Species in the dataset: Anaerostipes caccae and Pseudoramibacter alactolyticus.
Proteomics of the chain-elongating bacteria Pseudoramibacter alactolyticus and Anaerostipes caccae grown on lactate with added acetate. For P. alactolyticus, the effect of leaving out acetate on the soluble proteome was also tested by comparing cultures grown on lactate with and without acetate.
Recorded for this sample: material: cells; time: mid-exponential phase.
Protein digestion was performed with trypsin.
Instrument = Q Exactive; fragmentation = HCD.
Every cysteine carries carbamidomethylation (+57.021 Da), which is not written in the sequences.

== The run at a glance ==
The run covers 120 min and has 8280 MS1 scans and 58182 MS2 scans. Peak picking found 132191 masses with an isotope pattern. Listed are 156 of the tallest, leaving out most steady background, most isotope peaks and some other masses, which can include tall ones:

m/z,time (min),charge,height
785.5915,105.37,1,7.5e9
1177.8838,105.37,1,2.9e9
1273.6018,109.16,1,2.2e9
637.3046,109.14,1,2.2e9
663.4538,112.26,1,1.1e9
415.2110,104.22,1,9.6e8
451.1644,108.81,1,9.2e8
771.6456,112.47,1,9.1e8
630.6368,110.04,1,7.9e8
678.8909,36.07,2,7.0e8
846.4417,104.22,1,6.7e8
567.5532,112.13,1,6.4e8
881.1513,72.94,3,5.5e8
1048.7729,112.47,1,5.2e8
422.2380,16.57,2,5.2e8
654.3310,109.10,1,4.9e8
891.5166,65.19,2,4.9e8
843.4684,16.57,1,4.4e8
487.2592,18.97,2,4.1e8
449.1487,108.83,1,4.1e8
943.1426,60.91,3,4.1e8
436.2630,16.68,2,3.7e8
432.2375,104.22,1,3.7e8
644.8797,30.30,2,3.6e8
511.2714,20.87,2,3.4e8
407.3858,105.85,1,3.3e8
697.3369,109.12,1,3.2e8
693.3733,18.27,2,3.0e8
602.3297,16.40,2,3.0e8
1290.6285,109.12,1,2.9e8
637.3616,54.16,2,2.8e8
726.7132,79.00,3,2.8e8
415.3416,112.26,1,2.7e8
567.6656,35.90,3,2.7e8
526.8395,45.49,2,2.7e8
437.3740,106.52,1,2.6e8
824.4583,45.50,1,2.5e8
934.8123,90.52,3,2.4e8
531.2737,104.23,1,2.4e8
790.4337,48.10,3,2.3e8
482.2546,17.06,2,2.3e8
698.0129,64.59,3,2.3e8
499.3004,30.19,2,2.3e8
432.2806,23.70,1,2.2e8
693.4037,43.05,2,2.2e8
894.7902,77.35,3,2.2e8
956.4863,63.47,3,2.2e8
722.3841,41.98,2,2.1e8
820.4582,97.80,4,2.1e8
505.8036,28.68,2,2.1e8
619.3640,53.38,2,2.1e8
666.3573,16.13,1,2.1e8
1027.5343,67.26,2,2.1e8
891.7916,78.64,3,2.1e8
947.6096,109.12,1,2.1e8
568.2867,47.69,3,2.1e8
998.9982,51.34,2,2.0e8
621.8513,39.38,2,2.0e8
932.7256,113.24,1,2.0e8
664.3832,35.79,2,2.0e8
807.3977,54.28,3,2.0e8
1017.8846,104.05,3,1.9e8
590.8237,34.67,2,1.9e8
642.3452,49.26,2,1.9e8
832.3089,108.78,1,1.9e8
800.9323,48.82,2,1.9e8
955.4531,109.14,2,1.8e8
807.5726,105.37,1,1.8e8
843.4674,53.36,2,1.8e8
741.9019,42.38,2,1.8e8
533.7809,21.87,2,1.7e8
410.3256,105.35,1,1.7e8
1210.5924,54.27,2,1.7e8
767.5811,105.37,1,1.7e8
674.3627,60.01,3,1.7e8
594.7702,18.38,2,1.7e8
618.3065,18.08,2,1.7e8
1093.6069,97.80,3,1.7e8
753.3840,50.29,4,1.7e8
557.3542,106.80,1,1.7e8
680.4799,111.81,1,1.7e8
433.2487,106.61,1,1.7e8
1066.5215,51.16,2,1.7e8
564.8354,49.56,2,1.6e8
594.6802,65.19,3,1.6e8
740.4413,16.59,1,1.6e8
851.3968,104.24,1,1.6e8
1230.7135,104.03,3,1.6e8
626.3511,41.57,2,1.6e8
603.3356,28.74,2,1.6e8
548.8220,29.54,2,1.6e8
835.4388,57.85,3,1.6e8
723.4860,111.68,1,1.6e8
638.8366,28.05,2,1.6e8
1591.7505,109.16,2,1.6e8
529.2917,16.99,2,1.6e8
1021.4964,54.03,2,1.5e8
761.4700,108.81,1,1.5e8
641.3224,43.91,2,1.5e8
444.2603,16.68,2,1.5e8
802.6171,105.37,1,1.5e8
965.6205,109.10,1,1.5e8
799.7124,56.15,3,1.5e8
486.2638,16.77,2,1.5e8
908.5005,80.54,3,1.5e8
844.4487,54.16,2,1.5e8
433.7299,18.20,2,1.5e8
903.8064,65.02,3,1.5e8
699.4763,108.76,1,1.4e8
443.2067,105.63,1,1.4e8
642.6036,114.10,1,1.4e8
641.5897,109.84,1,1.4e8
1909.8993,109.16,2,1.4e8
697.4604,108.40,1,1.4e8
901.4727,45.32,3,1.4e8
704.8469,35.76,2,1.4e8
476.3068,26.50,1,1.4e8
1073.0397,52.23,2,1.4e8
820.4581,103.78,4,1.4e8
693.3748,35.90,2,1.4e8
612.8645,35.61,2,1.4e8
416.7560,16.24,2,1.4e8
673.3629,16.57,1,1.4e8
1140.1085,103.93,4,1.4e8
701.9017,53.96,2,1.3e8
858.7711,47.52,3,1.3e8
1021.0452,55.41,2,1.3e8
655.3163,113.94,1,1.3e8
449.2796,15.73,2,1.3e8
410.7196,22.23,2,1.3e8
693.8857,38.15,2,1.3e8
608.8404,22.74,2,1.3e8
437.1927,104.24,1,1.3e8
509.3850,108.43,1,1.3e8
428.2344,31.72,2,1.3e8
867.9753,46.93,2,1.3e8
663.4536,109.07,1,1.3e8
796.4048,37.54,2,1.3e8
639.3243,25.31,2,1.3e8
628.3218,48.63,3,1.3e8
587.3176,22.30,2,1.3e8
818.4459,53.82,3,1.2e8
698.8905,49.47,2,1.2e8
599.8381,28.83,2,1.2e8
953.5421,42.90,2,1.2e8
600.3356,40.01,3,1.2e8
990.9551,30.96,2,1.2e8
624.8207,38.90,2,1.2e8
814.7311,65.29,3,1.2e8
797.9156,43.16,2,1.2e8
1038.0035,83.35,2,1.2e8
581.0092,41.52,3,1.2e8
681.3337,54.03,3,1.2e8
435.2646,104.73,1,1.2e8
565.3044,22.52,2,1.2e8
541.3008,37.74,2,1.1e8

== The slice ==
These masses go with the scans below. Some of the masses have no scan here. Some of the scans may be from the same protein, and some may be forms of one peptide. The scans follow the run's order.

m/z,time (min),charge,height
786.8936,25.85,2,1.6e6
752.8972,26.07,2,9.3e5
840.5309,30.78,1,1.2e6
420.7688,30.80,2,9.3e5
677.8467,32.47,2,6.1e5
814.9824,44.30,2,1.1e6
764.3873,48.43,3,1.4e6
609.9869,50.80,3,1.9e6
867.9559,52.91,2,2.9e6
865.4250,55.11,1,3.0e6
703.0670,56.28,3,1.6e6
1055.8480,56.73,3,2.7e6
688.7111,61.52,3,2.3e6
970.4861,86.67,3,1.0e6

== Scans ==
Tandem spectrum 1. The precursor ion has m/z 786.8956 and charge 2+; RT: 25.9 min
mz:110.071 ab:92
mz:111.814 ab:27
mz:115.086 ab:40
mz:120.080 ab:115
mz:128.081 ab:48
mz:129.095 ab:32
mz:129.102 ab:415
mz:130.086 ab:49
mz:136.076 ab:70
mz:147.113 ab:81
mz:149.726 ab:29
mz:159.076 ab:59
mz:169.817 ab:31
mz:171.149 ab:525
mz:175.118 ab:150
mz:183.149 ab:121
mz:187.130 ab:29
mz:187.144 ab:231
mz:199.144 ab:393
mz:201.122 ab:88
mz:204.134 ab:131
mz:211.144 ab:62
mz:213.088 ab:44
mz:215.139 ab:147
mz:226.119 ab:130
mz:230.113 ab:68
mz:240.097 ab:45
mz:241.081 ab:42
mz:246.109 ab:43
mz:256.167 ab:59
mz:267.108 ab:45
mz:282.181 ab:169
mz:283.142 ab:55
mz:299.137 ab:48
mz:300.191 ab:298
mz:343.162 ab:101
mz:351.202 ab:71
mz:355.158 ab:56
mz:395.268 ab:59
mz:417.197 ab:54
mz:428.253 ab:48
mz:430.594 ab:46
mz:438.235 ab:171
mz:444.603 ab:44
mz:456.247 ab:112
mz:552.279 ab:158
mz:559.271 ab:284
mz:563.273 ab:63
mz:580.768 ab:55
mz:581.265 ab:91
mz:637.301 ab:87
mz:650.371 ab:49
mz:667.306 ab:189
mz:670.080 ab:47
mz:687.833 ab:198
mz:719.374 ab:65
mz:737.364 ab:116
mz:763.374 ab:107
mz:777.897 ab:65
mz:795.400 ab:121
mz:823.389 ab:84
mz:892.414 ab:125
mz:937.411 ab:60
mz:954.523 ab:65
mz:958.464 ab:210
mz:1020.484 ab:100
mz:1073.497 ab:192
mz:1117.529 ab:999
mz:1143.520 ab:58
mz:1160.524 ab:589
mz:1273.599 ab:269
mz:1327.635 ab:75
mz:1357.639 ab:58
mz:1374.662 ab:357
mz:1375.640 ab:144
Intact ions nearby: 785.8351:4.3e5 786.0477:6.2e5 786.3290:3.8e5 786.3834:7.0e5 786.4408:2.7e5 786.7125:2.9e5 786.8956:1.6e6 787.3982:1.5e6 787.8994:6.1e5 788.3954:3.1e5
Annotation:
  175.118 y1
  763.374 y6
  892.414 y7
  1020.484 y8
  1117.529 y9
  559.271 y9 2+
  159.076 b2
  246.109 b3
  343.162 b4
  456.247 b5
  417.197 y3-NH3
  438.235 b5-H2O
  428.253 a5
  777.897 prec-H2O 2+
ID: TGSPLPQETVEVCR (0.80)

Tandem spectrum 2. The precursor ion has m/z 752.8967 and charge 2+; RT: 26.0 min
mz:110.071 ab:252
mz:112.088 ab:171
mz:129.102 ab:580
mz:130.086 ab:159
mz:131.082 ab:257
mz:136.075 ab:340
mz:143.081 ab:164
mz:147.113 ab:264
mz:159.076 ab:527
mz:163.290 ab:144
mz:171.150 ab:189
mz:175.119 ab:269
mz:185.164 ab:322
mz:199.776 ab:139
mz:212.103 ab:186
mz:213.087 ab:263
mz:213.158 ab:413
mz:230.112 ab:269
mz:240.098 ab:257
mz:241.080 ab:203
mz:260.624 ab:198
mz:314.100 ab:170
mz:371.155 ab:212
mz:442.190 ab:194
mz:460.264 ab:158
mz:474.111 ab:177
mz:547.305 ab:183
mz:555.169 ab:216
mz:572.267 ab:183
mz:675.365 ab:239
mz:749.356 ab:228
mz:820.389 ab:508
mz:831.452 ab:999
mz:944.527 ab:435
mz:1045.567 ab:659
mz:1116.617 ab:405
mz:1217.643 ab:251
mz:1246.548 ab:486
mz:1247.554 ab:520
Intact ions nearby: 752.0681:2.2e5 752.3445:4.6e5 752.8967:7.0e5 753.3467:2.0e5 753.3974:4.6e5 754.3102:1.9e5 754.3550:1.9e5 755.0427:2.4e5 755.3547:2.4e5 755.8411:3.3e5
Annotation:
  147.113 y1
  547.305 y5
  675.365 y6
  831.452 y8
  944.527 y9
  1045.567 y10
  1116.617 y11
  159.076 b2
  129.102 y1-H2O
  130.086 y1-NH3
  371.155 b4-H2O
  442.190 b5-H2O
  131.082 a2
ID: SAETATLGVQTDAIK (0.98)

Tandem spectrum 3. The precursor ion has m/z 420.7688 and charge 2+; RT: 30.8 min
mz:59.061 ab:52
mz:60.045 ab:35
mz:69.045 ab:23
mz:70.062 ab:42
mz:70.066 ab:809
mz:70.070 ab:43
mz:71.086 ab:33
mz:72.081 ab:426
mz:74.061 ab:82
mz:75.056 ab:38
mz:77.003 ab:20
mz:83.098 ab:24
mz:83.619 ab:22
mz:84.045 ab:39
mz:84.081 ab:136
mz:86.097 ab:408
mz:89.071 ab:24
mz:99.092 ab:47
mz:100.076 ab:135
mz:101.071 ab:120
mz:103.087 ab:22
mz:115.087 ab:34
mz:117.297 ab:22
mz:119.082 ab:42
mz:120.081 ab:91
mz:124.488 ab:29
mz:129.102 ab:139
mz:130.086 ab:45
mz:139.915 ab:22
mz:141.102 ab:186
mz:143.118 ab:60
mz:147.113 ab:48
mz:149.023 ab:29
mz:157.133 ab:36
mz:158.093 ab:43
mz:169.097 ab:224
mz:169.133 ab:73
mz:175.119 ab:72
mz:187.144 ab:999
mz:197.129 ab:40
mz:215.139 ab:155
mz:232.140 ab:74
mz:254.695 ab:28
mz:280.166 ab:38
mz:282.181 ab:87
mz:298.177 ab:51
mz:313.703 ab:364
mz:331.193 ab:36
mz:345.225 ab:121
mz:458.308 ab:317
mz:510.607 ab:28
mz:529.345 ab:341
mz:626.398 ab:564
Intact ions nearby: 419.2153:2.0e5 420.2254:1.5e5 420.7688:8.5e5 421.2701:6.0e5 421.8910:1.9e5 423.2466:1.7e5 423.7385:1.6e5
Annotation:
  175.119 y1
  232.140 y2
  345.225 y3
  458.308 y4
  529.345 y5
  626.398 y6
  313.703 y6 2+
  215.139 b2
  158.093 y1-NH3
  197.129 b2-H2O
  74.061 a1
  187.144 a2
  141.102 internal PA-CO
  169.097 internal PA
  282.181 internal LPA
  70.066 imm. P
  86.097 imm. L/I
ID: TLPALLGR (0.99)

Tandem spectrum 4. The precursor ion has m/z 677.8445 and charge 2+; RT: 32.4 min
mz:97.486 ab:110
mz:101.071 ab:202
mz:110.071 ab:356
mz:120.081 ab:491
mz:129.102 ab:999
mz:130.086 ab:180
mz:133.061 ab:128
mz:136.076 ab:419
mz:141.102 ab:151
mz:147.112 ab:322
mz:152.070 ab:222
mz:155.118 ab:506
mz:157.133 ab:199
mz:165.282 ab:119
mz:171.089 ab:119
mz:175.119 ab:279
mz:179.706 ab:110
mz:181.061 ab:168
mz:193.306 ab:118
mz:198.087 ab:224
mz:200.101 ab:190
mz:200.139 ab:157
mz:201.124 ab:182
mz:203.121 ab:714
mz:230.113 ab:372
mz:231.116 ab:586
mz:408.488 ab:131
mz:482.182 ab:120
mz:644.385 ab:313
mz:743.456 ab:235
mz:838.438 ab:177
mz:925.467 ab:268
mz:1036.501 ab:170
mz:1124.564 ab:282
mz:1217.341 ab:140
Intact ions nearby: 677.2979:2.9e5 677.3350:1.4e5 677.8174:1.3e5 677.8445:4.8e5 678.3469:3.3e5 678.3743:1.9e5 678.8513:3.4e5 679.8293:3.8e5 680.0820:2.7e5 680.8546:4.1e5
Annotation: none
ID: unknown

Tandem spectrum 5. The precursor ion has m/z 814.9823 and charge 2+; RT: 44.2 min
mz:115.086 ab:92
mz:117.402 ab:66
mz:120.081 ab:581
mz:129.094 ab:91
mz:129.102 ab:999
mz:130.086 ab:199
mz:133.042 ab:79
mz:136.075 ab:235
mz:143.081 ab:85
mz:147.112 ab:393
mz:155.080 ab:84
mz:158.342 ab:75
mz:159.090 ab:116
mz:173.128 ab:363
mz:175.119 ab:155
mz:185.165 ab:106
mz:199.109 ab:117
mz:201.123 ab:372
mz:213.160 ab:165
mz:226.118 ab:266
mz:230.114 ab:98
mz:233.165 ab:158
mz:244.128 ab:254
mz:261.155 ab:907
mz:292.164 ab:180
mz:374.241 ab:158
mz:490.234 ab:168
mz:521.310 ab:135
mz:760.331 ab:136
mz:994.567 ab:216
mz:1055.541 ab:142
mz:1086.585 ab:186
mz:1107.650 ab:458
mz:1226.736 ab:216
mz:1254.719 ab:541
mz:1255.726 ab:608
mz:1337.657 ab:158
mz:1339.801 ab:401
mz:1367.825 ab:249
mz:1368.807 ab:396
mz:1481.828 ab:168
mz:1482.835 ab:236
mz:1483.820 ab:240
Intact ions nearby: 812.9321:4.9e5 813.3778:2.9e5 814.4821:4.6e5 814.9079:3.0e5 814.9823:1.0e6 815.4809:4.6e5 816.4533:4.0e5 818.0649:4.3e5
Annotation:
  147.112 y1
  261.155 y2
  374.241 y3
  521.310 y4
  201.123 b2
  994.567 b9
  1107.650 b10
  1254.719 b11
  1367.825 b12
  1481.828 b13
  129.102 y1-H2O
  130.086 y1-NH3
  244.128 y2-NH3
  173.128 a2
  1339.801 a12
  120.081 imm. F
  1255.726 b11 iso1
  1482.835 b13 iso1
ID: SLEQGLRPILFINK via the M+1 peak (0.90)

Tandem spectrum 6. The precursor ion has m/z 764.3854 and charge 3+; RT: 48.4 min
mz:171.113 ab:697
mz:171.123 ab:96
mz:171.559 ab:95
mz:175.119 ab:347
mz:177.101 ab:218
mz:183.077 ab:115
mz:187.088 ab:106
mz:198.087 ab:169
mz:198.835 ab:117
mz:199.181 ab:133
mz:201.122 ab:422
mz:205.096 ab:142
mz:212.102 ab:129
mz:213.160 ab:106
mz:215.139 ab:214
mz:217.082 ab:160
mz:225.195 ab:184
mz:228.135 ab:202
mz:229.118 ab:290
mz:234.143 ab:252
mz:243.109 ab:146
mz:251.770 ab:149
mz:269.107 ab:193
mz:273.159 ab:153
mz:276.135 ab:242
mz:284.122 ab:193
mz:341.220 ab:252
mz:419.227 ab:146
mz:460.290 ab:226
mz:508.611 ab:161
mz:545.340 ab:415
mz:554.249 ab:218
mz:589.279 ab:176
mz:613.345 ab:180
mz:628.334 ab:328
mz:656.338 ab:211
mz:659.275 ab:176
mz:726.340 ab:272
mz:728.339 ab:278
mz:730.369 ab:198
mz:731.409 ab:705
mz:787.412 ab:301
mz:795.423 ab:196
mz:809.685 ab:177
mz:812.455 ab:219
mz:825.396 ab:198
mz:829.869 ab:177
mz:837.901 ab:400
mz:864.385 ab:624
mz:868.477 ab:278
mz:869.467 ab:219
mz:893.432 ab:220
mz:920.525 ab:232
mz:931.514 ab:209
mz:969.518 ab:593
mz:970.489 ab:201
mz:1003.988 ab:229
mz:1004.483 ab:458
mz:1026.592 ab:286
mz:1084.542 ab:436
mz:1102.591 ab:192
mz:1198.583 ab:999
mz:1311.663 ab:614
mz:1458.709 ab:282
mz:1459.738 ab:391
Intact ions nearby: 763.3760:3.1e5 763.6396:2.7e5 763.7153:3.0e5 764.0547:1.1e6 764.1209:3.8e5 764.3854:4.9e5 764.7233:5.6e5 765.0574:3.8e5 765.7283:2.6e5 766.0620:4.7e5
Annotation:
  175.119 y1
  545.340 y5
  731.409 y7
  868.477 y8
  969.518 y9
  1084.542 y10
  1198.583 y11
  1311.663 y12
  656.338 y12 2+
  1458.709 y13
  837.901 y15 2+
  1003.988 y18 2+
  171.113 b2
  341.220 b4
  893.432 y16-NH3 2+
  1004.483 y18 2+ iso1
ID: GLLGFQSEFINDTHGEGTLVR via the M+1 peak (0.85) / GLLGFQ(+0.98)SEFINDTHGEGTLVR (0.15)

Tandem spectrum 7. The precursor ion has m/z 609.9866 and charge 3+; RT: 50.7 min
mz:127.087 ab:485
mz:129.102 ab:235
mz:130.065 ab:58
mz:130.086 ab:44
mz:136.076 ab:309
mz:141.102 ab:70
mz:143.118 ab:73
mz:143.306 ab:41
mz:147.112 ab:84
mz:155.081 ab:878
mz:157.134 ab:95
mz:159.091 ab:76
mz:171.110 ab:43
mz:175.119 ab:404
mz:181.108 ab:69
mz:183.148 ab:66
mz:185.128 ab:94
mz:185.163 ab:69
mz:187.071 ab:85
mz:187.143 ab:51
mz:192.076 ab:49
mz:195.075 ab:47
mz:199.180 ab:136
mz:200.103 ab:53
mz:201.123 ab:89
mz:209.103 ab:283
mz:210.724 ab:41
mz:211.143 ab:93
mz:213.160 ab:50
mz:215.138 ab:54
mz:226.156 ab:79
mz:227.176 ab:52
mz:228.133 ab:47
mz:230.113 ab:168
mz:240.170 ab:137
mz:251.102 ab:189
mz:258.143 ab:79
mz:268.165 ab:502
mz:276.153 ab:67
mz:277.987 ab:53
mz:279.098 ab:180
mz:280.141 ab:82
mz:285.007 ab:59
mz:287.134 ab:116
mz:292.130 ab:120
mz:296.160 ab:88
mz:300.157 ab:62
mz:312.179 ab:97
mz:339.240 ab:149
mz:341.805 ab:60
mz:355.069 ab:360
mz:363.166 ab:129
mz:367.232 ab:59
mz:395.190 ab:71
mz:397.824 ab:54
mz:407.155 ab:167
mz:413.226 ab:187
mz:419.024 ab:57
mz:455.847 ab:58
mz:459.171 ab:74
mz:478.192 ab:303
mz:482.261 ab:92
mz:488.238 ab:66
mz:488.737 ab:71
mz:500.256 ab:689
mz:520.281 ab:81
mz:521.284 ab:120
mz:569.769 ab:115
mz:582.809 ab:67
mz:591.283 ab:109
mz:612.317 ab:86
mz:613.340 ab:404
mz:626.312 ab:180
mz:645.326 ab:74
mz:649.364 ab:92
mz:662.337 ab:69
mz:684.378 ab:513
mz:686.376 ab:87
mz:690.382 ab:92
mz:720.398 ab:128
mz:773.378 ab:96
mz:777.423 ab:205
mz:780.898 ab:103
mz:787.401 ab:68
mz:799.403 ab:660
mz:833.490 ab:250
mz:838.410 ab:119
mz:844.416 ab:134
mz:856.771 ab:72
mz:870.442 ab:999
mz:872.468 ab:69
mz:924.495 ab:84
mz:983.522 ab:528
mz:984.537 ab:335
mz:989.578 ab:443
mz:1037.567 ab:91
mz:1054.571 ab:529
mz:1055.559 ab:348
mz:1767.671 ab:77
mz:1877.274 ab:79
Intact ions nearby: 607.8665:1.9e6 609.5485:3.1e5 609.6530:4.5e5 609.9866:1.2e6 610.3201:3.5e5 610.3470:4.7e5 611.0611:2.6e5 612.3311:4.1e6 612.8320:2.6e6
Annotation:
  175.119 y1
  312.179 y2
  413.226 y3
  500.256 y4
  613.340 y5
  684.378 y6
  799.403 y7
  870.442 y8
  983.522 y9
  1054.571 y10
  155.081 b2
  268.165 b3
  367.232 b4
  482.261 b5
  645.326 b6
  773.378 b7
  844.416 b8
  582.809 y11-H2O 2+
  127.087 a2
  240.170 a3
  339.240 a4
  157.134 internal AL-CO
  183.148 internal PL-CO
  185.128 internal AL
  185.163 internal LV-CO
  187.071 internal AD
  200.103 internal QA
  201.123 internal LS
  211.143 internal PL
  213.160 internal LV
  251.102 internal DY-CO
  279.098 internal DY
  292.130 internal YQ
  300.157 internal LAD
  363.166 internal YQA
  407.155 internal DYQ
  478.192 internal DYQA
  136.076 imm. Y
ID: GPLVDYQALADALSTHR via the M+1 peak (0.99)

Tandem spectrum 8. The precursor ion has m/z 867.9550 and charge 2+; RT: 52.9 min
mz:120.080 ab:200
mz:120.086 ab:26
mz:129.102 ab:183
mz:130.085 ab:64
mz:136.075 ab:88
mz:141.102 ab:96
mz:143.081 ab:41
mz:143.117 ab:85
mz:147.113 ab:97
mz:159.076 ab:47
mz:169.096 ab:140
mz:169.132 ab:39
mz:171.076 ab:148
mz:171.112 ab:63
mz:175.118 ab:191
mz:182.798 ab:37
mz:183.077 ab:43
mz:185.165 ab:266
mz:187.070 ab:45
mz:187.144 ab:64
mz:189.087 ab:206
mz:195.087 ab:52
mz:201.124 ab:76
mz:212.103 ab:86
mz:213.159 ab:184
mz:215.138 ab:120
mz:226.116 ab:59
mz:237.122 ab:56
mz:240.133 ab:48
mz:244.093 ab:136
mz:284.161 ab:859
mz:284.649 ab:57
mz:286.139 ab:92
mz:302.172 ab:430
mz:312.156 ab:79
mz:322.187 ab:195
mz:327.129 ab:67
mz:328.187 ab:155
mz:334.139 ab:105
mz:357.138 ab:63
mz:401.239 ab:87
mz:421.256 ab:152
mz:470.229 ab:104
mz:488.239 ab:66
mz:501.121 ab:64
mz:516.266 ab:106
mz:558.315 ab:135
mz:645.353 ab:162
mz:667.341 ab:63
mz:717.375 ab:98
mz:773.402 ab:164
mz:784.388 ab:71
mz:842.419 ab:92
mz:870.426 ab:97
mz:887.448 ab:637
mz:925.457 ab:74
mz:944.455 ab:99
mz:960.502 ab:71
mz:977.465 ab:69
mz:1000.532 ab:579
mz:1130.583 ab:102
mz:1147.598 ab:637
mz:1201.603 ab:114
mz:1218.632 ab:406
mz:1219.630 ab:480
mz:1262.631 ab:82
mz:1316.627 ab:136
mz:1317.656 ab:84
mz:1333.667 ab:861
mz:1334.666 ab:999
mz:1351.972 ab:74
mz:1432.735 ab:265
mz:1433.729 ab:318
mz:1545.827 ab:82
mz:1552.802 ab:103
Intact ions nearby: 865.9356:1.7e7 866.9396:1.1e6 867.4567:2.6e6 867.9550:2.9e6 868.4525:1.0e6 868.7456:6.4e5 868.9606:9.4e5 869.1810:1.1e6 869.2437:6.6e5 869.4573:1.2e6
Annotation:
  175.118 y1
  322.187 y2
  421.256 y3
  558.315 y4
  645.353 y5
  773.402 y6
  887.448 y7
  1000.532 y8
  1147.598 y9
  1218.632 y10
  1333.667 y11
  667.341 y11 2+
  1432.735 y12
  1545.827 y13
  189.087 b2
  302.172 b3
  401.239 b4
  516.266 b5
  870.426 y7-NH3
  1130.583 y9-NH3
  1201.603 y10-NH3
  1316.627 y11-NH3
  171.076 b2-H2O
  284.161 b3-H2O
  159.076 internal DA-CO
  185.165 internal LV-CO
  187.070 internal DA
  187.144 internal TL-CO
  213.159 internal LV
  215.138 internal TL
  286.139 internal VDA
  328.187 internal LVD
  334.139 internal DAF
  120.080 imm. F
  1219.630 y10 iso1
  1334.666 y11 iso1
  1433.729 y12 iso1
ID: STLVDAFLNQSHVFR via the M+1 peak (0.99)

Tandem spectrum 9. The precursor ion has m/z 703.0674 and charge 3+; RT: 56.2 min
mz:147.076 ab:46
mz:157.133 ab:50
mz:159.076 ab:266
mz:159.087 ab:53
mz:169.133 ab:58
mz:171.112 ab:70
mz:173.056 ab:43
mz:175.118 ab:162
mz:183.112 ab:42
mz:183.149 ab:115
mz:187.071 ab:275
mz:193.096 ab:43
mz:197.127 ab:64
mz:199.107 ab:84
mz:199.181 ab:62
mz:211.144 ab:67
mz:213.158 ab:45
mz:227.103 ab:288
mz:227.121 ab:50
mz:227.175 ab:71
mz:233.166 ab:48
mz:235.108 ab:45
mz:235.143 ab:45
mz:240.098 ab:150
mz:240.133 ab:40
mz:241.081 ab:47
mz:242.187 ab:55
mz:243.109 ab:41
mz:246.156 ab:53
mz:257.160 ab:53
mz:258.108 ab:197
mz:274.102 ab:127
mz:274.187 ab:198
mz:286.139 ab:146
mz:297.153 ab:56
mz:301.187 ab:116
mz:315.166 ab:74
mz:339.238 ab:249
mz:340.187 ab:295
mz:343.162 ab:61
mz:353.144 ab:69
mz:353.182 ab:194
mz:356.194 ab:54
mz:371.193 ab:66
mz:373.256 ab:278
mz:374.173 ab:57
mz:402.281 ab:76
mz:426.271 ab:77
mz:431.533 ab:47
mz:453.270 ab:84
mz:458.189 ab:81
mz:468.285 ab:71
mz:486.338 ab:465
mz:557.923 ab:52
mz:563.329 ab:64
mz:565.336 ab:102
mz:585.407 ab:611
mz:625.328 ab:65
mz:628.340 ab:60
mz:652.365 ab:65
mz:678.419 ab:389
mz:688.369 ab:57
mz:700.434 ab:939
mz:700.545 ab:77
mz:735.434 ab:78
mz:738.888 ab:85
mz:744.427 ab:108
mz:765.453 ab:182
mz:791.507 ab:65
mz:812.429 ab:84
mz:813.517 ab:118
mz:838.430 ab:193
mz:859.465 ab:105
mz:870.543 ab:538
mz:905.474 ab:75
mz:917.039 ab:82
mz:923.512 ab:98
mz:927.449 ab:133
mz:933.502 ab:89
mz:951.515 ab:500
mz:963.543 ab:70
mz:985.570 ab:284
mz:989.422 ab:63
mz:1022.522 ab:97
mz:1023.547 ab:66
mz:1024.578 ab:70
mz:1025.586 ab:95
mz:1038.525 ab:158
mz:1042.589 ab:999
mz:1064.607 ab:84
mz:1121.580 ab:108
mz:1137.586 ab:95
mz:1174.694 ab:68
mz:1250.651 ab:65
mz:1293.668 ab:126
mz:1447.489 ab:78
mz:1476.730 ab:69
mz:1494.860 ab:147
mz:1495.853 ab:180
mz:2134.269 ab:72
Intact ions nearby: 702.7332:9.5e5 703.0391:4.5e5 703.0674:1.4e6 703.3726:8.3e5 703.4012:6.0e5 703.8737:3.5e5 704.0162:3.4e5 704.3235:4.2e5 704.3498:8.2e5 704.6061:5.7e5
Annotation:
  175.118 y1
  274.187 y2
  373.256 y3
  486.338 y4
  585.407 y5
  700.434 y6
  813.517 y7
  870.543 y8
  985.570 y9
  1042.589 y10
  1494.860 y14
  917.039 y17 2+
  187.071 b2
  274.102 b3
  838.430 b8
  951.515 b9
  1064.607 b10
  1293.668 b13
  257.160 y2-NH3
  1024.578 y10-H2O
  353.144 b4-H2O
  933.502 b9-H2O
  159.076 a2
  171.112 internal IG
  173.056 internal GD
  183.149 internal PL-CO
  199.107 internal PE-CO
  199.181 internal II-CO
  211.144 internal PL
  213.158 internal VL
  227.103 internal PE
  227.175 internal II
  242.187 internal LK
  286.139 internal IGD
  339.238 internal PLK
  340.187 internal PEI
  343.162 internal IGDG
  426.271 internal SPLK
  453.270 internal PEII
  468.285 internal LKPE
  565.336 internal PLKPE
  678.419 internal PLKPEI
  1025.586 y10-H2O iso1
  1495.853 y14 iso1
ID: DASPLKPEIIGDGLDVLVVR via the M+1 peak (0.99)

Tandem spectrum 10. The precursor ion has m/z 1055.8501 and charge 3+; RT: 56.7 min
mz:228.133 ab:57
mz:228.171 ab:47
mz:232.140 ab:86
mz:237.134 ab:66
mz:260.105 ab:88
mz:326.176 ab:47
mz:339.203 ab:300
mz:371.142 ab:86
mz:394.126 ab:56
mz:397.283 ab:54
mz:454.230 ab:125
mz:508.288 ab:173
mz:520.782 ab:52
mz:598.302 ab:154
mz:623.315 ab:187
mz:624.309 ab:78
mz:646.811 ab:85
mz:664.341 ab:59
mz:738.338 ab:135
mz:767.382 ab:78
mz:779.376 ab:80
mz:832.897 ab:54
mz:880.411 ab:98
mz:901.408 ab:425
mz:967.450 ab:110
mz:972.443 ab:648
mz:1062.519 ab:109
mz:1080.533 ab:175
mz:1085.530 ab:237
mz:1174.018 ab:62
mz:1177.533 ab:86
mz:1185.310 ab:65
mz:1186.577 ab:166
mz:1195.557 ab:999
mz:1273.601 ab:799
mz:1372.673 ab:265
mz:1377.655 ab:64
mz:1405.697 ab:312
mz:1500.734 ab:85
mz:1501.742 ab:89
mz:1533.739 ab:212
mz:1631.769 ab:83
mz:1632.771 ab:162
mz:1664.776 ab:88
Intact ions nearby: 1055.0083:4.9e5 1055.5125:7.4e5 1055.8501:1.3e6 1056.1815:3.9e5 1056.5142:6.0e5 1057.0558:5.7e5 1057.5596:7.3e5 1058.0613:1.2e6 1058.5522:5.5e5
Annotation:
  232.140 y2
  508.288 y4
  623.315 y5
  738.338 y6
  901.408 y7
  972.443 y8
  1085.530 y9
  1186.577 y10
  1273.601 y11
  1372.673 y12
  1500.734 y13
  1631.769 y14
  237.134 b2
  664.341 b6
  779.376 b7
  880.411 b8
  967.450 b9
  1080.533 b10
  1195.557 b11
  646.811 b12 2+
  1405.697 b13
  1533.739 b14
  767.382 b14 2+
  1664.776 b15
  832.897 b15 2+
  1062.519 b10-H2O
  228.133 internal QV
  260.105 internal QM
  339.203 internal PLQ
  394.126 internal YDD
  454.230 internal DPLQ
  598.302 internal PLQMQ
  1501.742 y13 iso1
  1632.771 y14 iso1
ID: HVGIQEDTSLDPLQMQVSTLAYDDYIGR via the M+1 peak (0.99)

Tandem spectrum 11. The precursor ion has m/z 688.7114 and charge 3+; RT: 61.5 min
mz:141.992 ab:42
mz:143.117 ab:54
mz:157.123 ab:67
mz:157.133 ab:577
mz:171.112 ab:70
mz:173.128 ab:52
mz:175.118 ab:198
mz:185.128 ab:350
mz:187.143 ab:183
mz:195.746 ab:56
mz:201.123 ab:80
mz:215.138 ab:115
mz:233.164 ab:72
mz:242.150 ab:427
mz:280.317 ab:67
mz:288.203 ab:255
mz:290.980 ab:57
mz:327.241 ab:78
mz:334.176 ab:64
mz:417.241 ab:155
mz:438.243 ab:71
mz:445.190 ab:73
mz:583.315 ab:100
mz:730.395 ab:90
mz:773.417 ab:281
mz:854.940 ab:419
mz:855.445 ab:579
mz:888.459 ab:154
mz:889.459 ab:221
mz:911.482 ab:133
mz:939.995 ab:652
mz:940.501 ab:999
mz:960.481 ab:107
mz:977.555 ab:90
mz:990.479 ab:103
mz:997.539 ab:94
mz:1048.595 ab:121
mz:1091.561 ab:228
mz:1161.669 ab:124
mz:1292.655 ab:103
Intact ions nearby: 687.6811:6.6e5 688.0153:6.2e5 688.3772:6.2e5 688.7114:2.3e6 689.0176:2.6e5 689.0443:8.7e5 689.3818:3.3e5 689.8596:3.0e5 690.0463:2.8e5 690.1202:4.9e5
Annotation:
  175.118 y1
  288.203 y2
  417.241 y3
  1091.561 y9
  773.417 y13 2+
  854.940 y14 2+
  911.482 y15 2+
  939.995 y16 2+
  185.128 b2
  242.150 b3
  888.459 b16 2+
  157.133 a2
  143.117 internal LG-CO
  171.112 internal LG
  334.176 internal GLY
  855.445 y14 2+ iso1
  940.501 y16 2+ iso1
ID: ALGLYANLRPAMLFDELR via the M+1 peak (0.90)

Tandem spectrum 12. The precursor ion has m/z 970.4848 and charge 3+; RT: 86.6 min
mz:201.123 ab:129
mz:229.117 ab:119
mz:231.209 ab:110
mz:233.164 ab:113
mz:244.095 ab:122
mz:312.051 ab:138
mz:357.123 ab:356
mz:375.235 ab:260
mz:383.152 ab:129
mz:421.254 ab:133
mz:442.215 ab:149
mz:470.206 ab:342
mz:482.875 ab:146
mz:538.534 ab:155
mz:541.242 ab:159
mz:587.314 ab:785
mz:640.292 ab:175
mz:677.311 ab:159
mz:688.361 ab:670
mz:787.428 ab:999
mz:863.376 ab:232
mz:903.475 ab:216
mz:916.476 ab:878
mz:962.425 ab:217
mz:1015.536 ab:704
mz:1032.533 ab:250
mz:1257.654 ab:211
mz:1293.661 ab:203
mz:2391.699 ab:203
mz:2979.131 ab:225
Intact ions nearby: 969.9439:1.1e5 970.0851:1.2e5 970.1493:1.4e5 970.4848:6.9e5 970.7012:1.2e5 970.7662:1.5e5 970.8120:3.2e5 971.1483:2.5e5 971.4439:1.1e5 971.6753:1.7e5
Annotation:
  375.235 y3
  587.314 y5
  688.361 y6
  787.428 y7
  916.476 y8
  1015.536 y9
  1257.654 y11
  903.475 b8
  1032.533 b9
  233.164 a2
  201.123 internal SL
  229.117 internal VE
ID: IFSLEEALEFIEDDELVEVTPDSIR via the M+1 peak (0.90)

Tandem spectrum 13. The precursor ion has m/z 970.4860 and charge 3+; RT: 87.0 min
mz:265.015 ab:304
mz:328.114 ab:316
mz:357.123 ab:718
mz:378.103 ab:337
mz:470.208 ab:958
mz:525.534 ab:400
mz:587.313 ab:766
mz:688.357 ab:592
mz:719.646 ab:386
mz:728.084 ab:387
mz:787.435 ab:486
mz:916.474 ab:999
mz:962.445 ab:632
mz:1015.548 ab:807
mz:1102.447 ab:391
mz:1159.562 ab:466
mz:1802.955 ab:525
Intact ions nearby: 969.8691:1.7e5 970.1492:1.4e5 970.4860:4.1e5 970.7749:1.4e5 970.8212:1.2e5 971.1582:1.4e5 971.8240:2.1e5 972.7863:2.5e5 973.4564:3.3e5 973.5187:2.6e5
Annotation:
  587.313 y5
  688.357 y6
  787.435 y7
  916.474 y8
  1015.548 y9
ID: IFSLEEALEFIEDDELVEVTPDSIR via the M+1 peak (0.60)

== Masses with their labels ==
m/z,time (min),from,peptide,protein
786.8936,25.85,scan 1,TGSPLPQETVEVCR (uncertain),"leuB, if the peptide is right"
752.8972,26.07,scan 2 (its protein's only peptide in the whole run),SAETATLGVQTDAIK,Uncharacterized protein (E6MGE0) (rests on one peptide)
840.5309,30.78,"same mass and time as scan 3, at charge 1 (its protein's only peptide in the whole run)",TLPALLGR,"Putative 1,4-dihydroxy-2-naphthoate octaprenyltransferase (E6MKD9) (rests on one peptide)"
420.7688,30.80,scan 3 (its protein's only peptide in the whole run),TLPALLGR,"Putative 1,4-dihydroxy-2-naphthoate octaprenyltransferase (E6MKD9) (rests on one peptide)"
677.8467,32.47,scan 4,unassigned,-
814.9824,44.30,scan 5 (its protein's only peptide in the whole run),SLEQGLRPILFINK via the M+1 peak,typA (rests on one peptide)
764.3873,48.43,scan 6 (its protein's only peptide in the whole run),GLLGFQSEFINDTHGEGTLVR via the M+1 peak,typA (rests on one peptide)
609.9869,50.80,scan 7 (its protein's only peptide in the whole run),GPLVDYQALADALSTHR via the M+1 peak,pdxB (rests on one peptide)
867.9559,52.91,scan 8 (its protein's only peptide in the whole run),STLVDAFLNQSHVFR via the M+1 peak,typA (rests on one peptide)
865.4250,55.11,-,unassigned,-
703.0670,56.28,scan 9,DASPLKPEIIGDGLDVLVVR via the M+1 peak,leuB
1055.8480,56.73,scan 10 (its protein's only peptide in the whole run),HVGIQEDTSLDPLQMQVSTLAYDDYIGR via the M+1 peak,typA (rests on one peptide)
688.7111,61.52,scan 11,ALGLYANLRPAMLFDELR via the M+1 peak,leuB
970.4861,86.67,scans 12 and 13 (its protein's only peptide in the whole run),IFSLEEALEFIEDDELVEVTPDSIR via the M+1 peak,typA (rests on one peptide)

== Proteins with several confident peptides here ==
- Scans 5, 6, 8, 10 and 12: 5 peptides of Large ribosomal subunit assembly factor BipA (typA, E6MHI5). These scans cover residues 21-35, 118-131, 195-222, 450-470 and 564-588 of its 608 residues. Scan 13 may belong here too.
- Scans 9 and 11: 2 peptides of 3-isopropylmalate dehydrogenase (leuB, E6MG98). These scans cover residues 98-135 of its 353 residues. Scan 1 may belong here too.